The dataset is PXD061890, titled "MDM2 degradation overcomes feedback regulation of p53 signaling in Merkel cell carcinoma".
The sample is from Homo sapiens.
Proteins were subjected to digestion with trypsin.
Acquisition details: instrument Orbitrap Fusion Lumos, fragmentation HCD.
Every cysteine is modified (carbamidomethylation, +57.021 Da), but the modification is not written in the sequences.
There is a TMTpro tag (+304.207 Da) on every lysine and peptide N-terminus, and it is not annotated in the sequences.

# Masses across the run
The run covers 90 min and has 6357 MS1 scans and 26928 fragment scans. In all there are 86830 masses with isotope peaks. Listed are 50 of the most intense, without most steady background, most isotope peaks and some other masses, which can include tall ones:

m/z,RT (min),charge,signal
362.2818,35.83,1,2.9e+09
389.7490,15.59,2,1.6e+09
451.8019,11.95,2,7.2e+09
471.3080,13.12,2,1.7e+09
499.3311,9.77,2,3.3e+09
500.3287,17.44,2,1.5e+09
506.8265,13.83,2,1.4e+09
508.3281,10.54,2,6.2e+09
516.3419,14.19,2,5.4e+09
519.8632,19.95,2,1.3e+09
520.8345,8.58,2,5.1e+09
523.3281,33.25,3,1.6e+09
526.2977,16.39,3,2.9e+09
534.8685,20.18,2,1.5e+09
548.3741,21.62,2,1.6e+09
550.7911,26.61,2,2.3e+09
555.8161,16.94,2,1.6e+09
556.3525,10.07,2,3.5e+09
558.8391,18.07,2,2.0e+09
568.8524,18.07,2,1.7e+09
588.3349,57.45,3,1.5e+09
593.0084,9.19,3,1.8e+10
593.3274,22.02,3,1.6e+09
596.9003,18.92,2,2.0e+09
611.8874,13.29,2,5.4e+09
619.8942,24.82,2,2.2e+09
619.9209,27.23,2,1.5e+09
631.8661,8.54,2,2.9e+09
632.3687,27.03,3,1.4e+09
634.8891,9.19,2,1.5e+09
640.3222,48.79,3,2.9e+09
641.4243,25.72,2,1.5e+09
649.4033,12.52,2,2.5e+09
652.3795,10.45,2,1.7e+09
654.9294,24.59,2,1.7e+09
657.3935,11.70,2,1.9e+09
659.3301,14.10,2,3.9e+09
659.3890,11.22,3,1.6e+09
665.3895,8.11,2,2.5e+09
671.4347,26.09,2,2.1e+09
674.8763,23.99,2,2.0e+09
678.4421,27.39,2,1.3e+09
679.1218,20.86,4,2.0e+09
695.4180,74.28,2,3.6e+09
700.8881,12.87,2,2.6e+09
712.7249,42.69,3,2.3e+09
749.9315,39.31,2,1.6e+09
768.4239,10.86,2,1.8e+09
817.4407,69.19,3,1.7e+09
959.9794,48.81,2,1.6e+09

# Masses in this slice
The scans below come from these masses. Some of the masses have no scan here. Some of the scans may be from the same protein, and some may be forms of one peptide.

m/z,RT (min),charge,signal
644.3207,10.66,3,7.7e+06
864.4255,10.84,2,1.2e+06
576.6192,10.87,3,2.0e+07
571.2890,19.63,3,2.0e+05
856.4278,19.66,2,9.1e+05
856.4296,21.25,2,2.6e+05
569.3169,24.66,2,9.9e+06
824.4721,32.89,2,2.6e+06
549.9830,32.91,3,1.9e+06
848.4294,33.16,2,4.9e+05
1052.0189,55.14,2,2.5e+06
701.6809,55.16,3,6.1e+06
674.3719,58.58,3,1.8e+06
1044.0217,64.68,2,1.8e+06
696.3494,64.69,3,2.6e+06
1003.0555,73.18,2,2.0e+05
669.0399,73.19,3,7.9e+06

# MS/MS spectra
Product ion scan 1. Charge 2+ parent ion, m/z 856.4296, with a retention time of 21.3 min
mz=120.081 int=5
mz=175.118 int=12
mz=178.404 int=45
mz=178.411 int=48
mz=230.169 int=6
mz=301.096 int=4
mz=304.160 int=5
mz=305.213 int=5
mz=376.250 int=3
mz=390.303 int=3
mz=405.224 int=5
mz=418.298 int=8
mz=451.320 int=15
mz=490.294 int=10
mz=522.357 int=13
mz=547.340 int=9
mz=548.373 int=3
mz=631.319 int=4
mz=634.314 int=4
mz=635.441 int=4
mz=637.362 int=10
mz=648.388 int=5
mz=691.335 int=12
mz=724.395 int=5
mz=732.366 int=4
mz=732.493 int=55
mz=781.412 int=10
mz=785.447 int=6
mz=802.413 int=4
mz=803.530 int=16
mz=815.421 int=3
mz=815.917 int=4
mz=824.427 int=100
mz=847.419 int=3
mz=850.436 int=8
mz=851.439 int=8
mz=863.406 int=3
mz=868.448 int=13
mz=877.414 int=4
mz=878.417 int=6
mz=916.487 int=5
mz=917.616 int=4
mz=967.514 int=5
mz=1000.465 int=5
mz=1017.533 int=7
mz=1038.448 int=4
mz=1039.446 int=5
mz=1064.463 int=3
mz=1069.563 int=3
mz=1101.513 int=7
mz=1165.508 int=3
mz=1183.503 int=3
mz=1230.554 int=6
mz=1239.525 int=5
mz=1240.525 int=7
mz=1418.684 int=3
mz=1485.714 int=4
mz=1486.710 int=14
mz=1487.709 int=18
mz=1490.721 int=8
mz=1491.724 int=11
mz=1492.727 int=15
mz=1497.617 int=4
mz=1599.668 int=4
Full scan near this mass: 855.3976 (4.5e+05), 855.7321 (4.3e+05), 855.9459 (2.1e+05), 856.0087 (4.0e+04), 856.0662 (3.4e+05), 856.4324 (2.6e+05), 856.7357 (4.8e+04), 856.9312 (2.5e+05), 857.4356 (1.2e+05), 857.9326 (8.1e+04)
Peaks accounted for:
- y(1), 175.118
- y(8), 1064.463
- y(9), 1165.508
- b(1), 418.298
- b(2), 547.340
- b(3), 648.388
- b(4), 785.447
- b(5), 916.487
- b(6), 1017.533
- y(3)-CH4SO, 405.224
- y(5)-CH4SO, 631.319
- y(6)-CH4SO, 732.366
- y(7)-CH4SO, 863.406
- y(8)-CH4SO, 1000.465
- y(9)-CH4SO, 1101.513
- y(10)-CH4SO, 1230.554
- a(1), 390.303
- precursor-CH4SO^2+, 824.427
- precursor-H2O^2+, 847.419
- imm(F), 120.081
- tag ion, 305.213
Ranking:
  LETHMTPEM[Oxidation]FR 90%
Protein: ATP-dependent RNA helicase A (DHX9, Q08211)

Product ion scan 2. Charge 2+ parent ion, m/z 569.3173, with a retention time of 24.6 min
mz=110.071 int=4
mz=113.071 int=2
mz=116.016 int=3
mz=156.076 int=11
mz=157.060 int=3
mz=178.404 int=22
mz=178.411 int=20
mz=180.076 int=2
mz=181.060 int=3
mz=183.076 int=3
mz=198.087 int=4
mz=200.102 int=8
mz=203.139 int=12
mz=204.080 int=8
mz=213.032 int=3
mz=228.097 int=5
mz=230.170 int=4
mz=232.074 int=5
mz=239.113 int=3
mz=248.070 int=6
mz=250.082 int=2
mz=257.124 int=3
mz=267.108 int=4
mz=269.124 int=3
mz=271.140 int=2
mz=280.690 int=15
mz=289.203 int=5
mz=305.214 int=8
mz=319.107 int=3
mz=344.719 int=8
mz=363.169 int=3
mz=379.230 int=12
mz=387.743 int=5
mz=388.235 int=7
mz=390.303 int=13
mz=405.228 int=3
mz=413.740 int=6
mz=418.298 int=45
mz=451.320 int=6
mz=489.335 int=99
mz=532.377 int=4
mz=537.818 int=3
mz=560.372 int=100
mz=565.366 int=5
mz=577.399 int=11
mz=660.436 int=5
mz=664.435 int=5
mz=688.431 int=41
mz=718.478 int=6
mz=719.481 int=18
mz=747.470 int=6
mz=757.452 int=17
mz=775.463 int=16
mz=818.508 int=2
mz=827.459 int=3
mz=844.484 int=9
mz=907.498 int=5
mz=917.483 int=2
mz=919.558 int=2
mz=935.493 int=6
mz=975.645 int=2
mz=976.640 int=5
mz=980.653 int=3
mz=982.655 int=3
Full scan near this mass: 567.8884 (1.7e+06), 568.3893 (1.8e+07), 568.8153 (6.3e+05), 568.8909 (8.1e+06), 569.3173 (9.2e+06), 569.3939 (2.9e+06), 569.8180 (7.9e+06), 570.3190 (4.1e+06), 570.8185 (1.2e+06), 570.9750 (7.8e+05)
Peaks accounted for:
- y(2), 203.139
- y(3), 363.169
- b(1), 418.298
- b(2), 489.335
- b(3), 560.372
- b(4), 688.431
- b(5), 775.463
- b(6), 935.493
- b(5)-H2O, 757.452
- b(6)-H2O, 917.483
- a(1), 390.303
- a(3), 532.377
- a(4), 660.436
- a(5), 747.470
- a(6), 907.498
- int(AQ), 200.102
- int(CA-CO), 204.080
- int(CA), 232.074
- int(SC), 248.070
- int(AAQ), 271.140
- int(SCA), 319.107
- tag ion, 305.214
Ranking:
  LAAQSCAL 99%
Protein: ATP-dependent RNA helicase A (DHX9, Q08211)

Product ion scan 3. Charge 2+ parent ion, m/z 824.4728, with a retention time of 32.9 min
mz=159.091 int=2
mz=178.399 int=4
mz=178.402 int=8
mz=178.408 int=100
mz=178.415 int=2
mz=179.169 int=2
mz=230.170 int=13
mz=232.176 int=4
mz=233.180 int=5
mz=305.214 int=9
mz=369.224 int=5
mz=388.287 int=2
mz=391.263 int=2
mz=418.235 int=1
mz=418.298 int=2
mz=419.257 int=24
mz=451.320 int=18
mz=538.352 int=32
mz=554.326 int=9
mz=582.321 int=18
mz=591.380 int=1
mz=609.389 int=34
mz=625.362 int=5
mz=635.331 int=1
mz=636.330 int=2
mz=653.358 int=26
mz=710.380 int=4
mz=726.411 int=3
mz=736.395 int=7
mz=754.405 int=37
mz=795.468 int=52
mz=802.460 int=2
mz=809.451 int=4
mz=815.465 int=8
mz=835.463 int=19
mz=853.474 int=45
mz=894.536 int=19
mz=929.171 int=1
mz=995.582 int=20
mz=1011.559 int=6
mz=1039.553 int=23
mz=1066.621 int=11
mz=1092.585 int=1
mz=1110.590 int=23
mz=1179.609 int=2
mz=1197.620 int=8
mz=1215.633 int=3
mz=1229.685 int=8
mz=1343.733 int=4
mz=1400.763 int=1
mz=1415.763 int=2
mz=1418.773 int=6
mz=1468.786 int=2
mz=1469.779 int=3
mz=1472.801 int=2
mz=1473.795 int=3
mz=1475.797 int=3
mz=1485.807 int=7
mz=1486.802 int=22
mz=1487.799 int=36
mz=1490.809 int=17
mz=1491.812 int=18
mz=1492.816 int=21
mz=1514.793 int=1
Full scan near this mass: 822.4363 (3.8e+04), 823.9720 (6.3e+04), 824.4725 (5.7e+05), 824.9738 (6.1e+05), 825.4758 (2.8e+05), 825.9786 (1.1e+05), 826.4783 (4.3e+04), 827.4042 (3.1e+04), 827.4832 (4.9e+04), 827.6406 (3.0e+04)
Peaks accounted for:
- y(1), 451.320
- y(2), 538.352
- y(3), 609.389
- y(4), 795.468
- y(5), 894.536
- y(6), 995.582
- y(7), 1066.621
- y(8), 1229.685
- b(1), 419.257
- b(2), 582.321
- b(3), 653.358
- b(4), 754.405
- b(5), 853.474
- b(6), 1039.553
- b(7), 1110.590
- b(8), 1197.620
- y(3)-H2O, 591.380
- b(3)-NH3, 636.330
- b(4)-H2O, 736.395
- b(5)-H2O, 835.463
- b(7)-H2O, 1092.585
- b(8)-H2O, 1179.609
- a(1), 391.263
- a(2), 554.326
- a(3), 625.362
- a(4), 726.411
- a(6), 1011.559
- precursor-H2O^2+, 815.465
- imm(W), 159.091
- tag ion, 305.214
Ranking:
  NYATVWASK 99%
Protein: ATP-dependent RNA helicase A (DHX9, Q08211)

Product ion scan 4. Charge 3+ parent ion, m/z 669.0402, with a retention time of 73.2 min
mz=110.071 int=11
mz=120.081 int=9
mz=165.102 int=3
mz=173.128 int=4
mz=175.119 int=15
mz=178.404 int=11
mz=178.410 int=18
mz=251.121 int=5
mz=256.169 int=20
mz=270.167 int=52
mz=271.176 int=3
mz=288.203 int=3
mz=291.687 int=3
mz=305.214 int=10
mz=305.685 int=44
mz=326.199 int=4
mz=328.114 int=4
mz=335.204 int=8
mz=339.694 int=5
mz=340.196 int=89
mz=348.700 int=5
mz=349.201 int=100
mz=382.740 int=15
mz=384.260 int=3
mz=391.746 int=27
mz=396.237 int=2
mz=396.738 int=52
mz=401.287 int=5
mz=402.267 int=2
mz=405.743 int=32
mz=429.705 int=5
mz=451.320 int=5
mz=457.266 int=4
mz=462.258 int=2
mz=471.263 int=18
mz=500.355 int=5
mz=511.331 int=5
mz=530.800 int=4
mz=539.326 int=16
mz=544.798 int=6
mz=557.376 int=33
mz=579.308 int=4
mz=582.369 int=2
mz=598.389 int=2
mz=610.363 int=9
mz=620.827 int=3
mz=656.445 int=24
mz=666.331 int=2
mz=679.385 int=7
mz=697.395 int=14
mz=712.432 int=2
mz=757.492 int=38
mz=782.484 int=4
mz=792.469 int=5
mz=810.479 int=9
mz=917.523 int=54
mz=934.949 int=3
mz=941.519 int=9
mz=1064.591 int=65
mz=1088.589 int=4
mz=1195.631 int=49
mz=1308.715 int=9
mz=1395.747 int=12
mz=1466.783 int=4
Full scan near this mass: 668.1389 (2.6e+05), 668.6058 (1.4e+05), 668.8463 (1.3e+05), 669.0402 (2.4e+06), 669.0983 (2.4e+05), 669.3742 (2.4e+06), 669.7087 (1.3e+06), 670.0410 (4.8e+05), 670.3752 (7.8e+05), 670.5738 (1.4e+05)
Peaks accounted for:
- y(1), 175.119
- y(2), 288.203
- y(3), 401.287
- y(4), 500.355
- y(5), 557.376
- y(6), 656.445
- y(7), 757.492
- y(8), 917.523
- y(9), 1064.591
- y(10), 1195.631
- y(11), 1308.715
- y(12), 1395.747
- y(13), 1466.783
- b(1), 402.267
- b(2), 539.326
- b(2)^2+, 270.167
- b(3), 610.363
- b(3)^2+, 305.685
- b(4), 697.395
- b(4)^2+, 349.201
- b(5), 810.479
- b(5)^2+, 405.743
- b(6), 941.519
- b(6)^2+, 471.263
- b(7), 1088.589
- b(7)^2+, 544.798
- y(2)-NH3, 271.176
- y(3)-NH3, 384.260
- b(4)-H2O, 679.385
- b(4)-H2O^2+, 340.196
- b(5)-H2O, 792.469
- b(5)-H2O^2+, 396.738
- b(6)-H2O^2+, 462.258
- b(9)-H2O^2+, 666.331
- a(2), 511.331
- a(3), 582.369
- a(5), 782.484
- imm(H), 110.071
- imm(F), 120.081
- tag ion, 305.214
Ranking:
  PHASIMFCTVGVLLR 99%
Protein: ATP-dependent RNA helicase A (DHX9, Q08211)

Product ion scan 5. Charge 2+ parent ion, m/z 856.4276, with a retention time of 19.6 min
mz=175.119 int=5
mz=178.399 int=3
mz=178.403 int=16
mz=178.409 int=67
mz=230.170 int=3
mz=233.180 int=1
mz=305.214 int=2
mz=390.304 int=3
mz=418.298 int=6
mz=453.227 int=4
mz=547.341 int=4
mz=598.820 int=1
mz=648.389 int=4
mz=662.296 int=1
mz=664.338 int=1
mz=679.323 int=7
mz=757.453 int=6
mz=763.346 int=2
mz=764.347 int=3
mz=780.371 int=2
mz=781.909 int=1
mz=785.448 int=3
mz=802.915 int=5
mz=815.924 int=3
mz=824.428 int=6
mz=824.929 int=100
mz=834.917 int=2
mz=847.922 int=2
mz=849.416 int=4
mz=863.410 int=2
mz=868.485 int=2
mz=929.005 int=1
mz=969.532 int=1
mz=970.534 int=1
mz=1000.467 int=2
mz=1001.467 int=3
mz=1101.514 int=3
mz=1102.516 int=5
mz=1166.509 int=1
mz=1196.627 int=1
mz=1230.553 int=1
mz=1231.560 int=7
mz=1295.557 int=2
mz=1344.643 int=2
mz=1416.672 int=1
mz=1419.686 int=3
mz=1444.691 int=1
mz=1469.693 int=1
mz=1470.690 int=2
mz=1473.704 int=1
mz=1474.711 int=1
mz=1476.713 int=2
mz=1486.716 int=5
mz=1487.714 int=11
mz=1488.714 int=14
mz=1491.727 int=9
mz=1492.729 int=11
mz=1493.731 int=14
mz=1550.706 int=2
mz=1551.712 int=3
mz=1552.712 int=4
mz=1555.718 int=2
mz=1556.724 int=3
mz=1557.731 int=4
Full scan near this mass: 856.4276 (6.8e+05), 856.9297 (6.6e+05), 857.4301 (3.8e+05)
Same precursor as scan 1, but 2 min earlier. A modification may sit on another residue here, which would move the fragments between the two sites. Shared peaks include scan 1's b(1), b(2), b(3), b(4) and y(1).
Peaks accounted for:
- y(1), 175.119
- y(3), 453.227
- y(5), 679.323
- y(6), 780.371
- b(1), 418.298
- b(2), 547.341
- b(3), 648.389
- b(4), 785.448
- y(5)-NH3, 662.296
- y(6)-NH3, 763.346
- y(7)-CH4SO, 863.410
- y(8)-CH4SO, 1000.467
- y(9)-CH4SO, 1101.514
- y(10)-CH4SO, 1230.553
- b(5)-CH4SO, 868.485
- b(6)-CH4SO, 969.532
- a(1), 390.304
- a(4), 757.453
- precursor-CH4SO^2+, 824.428
- tag ion, 305.214
- b(6)-CH4SO isotope, 970.534
- y(8)-CH4SO isotope, 1001.467
Ranking:
  LETHM[Oxidation]TPEMFR 90%
Protein: ATP-dependent RNA helicase A (DHX9, Q08211)

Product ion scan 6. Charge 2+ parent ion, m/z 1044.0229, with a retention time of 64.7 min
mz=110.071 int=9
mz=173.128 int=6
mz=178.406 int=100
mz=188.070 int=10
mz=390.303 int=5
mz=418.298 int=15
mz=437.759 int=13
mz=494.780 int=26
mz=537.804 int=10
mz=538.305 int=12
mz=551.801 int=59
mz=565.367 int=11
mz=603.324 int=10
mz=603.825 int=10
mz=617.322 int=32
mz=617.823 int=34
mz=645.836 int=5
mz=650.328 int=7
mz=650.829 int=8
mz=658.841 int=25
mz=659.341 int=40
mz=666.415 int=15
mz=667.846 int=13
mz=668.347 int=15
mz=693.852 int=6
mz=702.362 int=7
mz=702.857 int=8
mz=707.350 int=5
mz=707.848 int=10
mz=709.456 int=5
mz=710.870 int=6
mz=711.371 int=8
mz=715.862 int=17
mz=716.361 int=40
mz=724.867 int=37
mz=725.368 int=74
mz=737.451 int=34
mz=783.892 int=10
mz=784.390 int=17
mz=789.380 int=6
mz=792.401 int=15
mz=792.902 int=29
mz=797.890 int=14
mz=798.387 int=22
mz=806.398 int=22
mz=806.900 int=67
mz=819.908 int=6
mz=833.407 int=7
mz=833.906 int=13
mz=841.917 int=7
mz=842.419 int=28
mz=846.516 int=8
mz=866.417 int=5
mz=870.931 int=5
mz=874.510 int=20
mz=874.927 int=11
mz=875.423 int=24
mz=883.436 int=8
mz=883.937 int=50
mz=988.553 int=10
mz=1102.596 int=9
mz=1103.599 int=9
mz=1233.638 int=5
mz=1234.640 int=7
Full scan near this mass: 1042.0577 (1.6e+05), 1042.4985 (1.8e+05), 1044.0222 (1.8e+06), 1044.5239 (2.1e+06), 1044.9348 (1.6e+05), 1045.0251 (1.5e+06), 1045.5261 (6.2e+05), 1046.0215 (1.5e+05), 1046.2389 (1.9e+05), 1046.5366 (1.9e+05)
Peaks accounted for:
- b(1), 418.298
- b(2), 565.367
- b(3), 666.415
- b(4), 737.451
- b(5), 874.510
- b(6), 988.553
- b(7), 1102.596
- b(7)^2+, 551.801
- b(8), 1233.638
- b(8)^2+, 617.322
- b(9)^2+, 667.846
- b(10)^2+, 724.867
- b(11)^2+, 806.398
- b(12)^2+, 841.917
- b(9)-H2O^2+, 658.841
- b(10)-H2O^2+, 715.862
- b(10)-NH3^2+, 716.361
- b(11)-NH3^2+, 797.890
- b(12)-NH3^2+, 833.407
- b(13)-H2O^2+, 883.436
- a(1), 390.303
- a(4), 709.456
- a(5), 846.516
- imm(H), 110.071
- b(8)^2+ isotope, 617.823
- b(9)-H2O^2+ isotope, 659.341
- b(9)^2+ isotope, 668.347
- b(11)-NH3^2+ isotope, 798.387
- b(12)-NH3^2+ isotope, 833.906
- b(7) isotope, 1103.599
- b(8) isotope, 1234.640
Ranking:
  LFTAHNNMTNYATVW 99%
Protein: ATP-dependent RNA helicase A (DHX9, Q08211)

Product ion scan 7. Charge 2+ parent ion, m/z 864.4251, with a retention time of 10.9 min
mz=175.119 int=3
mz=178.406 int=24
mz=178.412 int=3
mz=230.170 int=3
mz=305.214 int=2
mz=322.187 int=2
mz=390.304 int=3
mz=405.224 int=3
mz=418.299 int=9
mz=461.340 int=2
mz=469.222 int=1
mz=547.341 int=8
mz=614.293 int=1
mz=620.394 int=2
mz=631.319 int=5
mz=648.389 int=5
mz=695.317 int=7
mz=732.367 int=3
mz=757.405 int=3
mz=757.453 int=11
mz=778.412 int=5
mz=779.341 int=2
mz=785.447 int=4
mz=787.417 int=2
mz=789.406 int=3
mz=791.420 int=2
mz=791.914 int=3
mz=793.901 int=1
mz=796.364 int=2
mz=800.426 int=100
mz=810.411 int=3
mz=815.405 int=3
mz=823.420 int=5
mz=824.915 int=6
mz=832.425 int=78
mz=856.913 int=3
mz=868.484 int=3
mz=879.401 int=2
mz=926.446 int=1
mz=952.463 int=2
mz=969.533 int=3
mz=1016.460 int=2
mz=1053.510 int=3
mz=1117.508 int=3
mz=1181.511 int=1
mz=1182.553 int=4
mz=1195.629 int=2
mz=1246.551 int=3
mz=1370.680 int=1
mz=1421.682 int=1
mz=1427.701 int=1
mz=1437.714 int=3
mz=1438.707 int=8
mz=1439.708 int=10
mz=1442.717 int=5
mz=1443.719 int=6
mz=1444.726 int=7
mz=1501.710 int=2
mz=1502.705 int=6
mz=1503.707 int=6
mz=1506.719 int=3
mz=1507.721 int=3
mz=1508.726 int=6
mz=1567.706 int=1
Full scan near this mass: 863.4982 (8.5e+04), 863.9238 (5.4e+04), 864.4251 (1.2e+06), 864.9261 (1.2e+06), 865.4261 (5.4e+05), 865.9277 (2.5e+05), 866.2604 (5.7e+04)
Compared with scan 1, the neutral mass is about 15.99 Da heavier. Shared peaks include scan 1's b(1), b(2), b(3), b(4) and y(1). Moved by the same mass: scan 1's y(9) to 1181.511.
Peaks accounted for:
- y(1), 175.119
- y(2), 322.187
- y(3), 469.222
- y(5), 695.317
- y(6), 796.364
- y(9), 1181.511
- b(1), 418.299
- b(2), 547.341
- b(3), 648.389
- b(4), 785.447
- y(3)-CH4SO, 405.224
- y(5)-CH4SO, 631.319
- y(6)-CH4SO, 732.367
- y(6)-NH3, 779.341
- y(7)-CH4SO, 879.401
- y(8)-CH4SO, 1016.460
- y(9)-CH4SO, 1117.508
- y(10)-CH4SO, 1246.551
- b(5)-CH4SO, 868.484
- b(6)-CH4SO, 969.533
- b(8)-CH4SO, 1195.629
- a(1), 390.304
- a(3), 620.394
- a(4), 757.453
- precursor-CH4SO^2+, 832.425
- tag ion, 305.214
Ranking:
  LETHM[Oxidation]TPEM[Oxidation]FR 90%
Protein: ATP-dependent RNA helicase A (DHX9, Q08211)

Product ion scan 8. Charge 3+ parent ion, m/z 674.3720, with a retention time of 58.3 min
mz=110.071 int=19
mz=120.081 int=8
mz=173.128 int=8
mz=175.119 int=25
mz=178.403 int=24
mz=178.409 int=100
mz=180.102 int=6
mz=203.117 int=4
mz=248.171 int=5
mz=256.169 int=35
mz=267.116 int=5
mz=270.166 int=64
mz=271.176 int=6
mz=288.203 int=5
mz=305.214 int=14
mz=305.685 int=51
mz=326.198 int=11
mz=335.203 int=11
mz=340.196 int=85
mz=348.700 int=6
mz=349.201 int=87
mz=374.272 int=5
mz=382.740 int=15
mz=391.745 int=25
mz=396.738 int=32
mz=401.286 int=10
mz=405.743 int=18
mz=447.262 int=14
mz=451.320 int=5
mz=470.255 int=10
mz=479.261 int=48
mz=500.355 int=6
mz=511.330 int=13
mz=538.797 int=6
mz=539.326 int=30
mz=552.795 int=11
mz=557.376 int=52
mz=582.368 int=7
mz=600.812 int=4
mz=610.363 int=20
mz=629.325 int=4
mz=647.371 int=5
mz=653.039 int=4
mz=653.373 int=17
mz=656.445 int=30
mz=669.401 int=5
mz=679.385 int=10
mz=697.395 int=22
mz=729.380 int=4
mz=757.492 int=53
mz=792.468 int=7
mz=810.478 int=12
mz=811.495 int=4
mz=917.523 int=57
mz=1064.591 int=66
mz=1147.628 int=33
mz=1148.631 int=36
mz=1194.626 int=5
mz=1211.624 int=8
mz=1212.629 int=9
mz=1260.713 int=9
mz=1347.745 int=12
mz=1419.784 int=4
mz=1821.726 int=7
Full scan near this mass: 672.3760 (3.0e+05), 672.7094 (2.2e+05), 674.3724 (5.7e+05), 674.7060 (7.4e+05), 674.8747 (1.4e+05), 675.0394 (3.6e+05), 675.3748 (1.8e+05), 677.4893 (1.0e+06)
Relative to scan 4, this peptide measures about 16.00 Da heavier. Recurring here: that scan's y(2), y(3), y(4), y(5), y(6), y(7), y(8) and y(9). Shifted by that mass, divided by the ion's charge: that scan's b(6)^2+ to 479.261, b(7)^2+ to 552.795, y(10) to 1211.624.
Peaks accounted for:
- y(1), 175.119
- y(2), 288.203
- y(3), 401.286
- y(4), 500.355
- y(5), 557.376
- y(6), 656.445
- y(7), 757.492
- y(8), 917.523
- y(9), 1064.591
- y(10), 1211.624
- b(2), 539.326
- b(2)^2+, 270.166
- b(3), 610.363
- b(3)^2+, 305.685
- b(4), 697.395
- b(4)^2+, 349.201
- b(5), 810.478
- b(5)^2+, 405.743
- b(6)^2+, 479.261
- b(7)^2+, 552.795
- y(2)-NH3, 271.176
- y(10)-CH4SO, 1147.628
- y(11)-CH4SO, 1260.713
- y(12)-CH4SO, 1347.745
- b(4)-H2O, 679.385
- b(4)-H2O^2+, 340.196
- b(5)-H2O, 792.468
- b(5)-H2O^2+, 396.738
- b(6)-H2O^2+, 470.255
- a(1), 374.272
- a(2), 511.330
- a(3), 582.368
- a(4), 669.401
- precursor-CH4SO^3+, 653.039
- imm(H), 110.071
- imm(F), 120.081
- tag ion, 305.214
- y(10)-CH4SO isotope, 1148.631
- y(10) isotope, 1212.629
Ranking:
  PHASIM[Oxidation]FCTVGVLLR 99%
Protein: ATP-dependent RNA helicase A (DHX9, Q08211)

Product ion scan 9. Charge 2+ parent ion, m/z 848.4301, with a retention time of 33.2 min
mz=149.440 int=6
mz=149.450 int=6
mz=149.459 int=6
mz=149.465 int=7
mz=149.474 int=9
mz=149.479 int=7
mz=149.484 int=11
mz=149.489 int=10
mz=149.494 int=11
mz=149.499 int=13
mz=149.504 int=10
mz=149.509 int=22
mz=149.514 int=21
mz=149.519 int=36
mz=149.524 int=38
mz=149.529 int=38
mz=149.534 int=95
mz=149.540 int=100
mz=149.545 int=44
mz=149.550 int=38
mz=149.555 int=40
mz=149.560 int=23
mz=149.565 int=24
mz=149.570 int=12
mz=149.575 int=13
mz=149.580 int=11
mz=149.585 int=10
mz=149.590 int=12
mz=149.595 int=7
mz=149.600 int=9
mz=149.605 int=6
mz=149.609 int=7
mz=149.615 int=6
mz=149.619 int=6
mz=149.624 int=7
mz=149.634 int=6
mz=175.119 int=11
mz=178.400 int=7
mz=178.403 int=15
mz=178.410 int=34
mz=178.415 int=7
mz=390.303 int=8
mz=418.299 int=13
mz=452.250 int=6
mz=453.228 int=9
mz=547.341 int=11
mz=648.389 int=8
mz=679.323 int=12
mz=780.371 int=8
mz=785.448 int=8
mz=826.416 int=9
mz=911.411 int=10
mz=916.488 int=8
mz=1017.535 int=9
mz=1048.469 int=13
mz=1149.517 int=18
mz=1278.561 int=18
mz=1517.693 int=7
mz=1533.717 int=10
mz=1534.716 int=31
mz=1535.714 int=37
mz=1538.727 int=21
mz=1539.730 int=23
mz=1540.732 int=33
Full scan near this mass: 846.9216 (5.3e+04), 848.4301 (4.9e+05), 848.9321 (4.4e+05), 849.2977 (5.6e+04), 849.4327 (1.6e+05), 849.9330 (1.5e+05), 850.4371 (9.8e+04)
Against scan 5, the neutral mass is about 15.99 Da lighter. Recurring here: scan 5's b(1), b(2), b(3), b(4), y(1), y(3), y(5) and y(6).
Peaks accounted for:
- y(1), 175.119
- y(3), 453.228
- y(5), 679.323
- y(6), 780.371
- y(7), 911.411
- y(8), 1048.469
- y(9), 1149.517
- y(10), 1278.561
- b(1), 418.299
- b(2), 547.341
- b(3), 648.389
- b(4), 785.448
- b(5), 916.488
- b(6), 1017.535
- a(1), 390.303
Ranking:
  LETHMTPEMFR 90%
Protein: ATP-dependent RNA helicase A (DHX9, Q08211)

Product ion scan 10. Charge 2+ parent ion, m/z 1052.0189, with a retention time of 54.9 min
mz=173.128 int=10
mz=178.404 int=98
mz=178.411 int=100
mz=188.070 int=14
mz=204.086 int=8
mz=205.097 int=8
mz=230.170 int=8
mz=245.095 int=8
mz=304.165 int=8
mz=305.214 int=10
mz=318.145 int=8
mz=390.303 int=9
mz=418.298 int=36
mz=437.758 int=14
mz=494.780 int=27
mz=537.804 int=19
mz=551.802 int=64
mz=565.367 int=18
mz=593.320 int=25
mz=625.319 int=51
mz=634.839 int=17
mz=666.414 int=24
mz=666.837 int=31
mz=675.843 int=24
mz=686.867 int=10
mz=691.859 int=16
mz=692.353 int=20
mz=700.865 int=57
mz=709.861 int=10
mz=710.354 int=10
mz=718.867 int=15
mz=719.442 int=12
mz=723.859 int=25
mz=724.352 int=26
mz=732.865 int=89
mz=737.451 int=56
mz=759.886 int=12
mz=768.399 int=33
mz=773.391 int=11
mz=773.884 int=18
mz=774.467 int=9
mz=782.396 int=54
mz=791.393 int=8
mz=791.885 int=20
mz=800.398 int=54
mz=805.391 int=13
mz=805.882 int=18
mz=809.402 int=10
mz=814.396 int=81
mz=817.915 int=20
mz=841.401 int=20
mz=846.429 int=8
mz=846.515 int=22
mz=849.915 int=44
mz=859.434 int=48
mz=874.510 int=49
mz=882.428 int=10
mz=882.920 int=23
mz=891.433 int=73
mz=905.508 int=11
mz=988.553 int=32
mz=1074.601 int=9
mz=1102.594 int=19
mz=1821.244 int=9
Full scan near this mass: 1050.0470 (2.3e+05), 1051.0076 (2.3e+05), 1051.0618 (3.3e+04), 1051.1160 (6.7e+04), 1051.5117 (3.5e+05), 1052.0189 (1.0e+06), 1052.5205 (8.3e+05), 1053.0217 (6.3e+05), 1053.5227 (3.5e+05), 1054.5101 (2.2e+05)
Compared with scan 6, the neutral mass is about 15.99 Da heavier. Shared peaks include scan 6's b(1), b(2), b(3), b(4), b(5), b(6), b(7) and b(7)^2+. Shifted by that mass, divided by the ion's charge: scan 6's b(8)^2+ to 625.319, b(9)^2+ to 675.843, b(10)^2+ to 732.865, b(11)^2+ to 814.396, b(12)^2+ to 849.915.
Peaks accounted for:
- y(1), 205.097
- y(2), 304.165
- b(1), 418.298
- b(2), 565.367
- b(3), 666.414
- b(4), 737.451
- b(5), 874.510
- b(6), 988.553
- b(7), 1102.594
- b(7)^2+, 551.802
- b(8)^2+, 625.319
- b(9)^2+, 675.843
- b(10)^2+, 732.865
- b(11)^2+, 814.396
- b(12)^2+, 849.915
- b(4)-H2O, 719.442
- b(9)-H2O^2+, 666.837
- b(10)-H2O^2+, 723.859
- b(10)-NH3^2+, 724.352
- b(11)-H2O^2+, 805.391
- b(11)-NH3^2+, 805.882
- b(12)-NH3^2+, 841.401
- b(13)-H2O^2+, 891.433
- a(1), 390.303
- a(5), 846.515
- a(7), 1074.601
- tag ion, 305.214
Ranking:
  LFTAHNNM[Oxidation]TNYATVW 99%
Protein: ATP-dependent RNA helicase A (DHX9, Q08211)

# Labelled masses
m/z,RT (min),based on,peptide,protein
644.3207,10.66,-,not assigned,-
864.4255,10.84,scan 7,LETHM[Oxidation]TPEM[Oxidation]FR,DHX9
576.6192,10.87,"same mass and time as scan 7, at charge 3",LETHM[Oxidation]TPEM[Oxidation]FR,DHX9
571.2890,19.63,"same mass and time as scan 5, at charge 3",LETHM[Oxidation]TPEMFR,DHX9
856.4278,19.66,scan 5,LETHM[Oxidation]TPEMFR,DHX9
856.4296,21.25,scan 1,LETHMTPEM[Oxidation]FR,DHX9
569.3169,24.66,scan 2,LAAQSCAL,DHX9
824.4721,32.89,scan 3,NYATVWASK,DHX9
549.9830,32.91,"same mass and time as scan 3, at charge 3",NYATVWASK,DHX9
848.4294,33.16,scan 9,LETHMTPEMFR,DHX9
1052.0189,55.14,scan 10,LFTAHNNM[Oxidation]TNYATVW,DHX9
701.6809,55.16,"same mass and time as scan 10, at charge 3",LFTAHNNM[Oxidation]TNYATVW,DHX9
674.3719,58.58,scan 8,PHASIM[Oxidation]FCTVGVLLR,DHX9
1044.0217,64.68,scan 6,LFTAHNNMTNYATVW,DHX9
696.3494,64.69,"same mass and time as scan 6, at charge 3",LFTAHNNMTNYATVW,DHX9
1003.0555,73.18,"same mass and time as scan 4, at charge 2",PHASIMFCTVGVLLR,DHX9
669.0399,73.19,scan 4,PHASIMFCTVGVLLR,DHX9

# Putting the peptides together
- Scans 1, 2, 3, 4, 5, 6, 7, 8, 9 and 10: 5 peptides of ATP-dependent RNA helicase A (DHX9, Q08211). These scans cover residues 237-244, 482-496, 738-755 and 785-795 of its 1270 residues.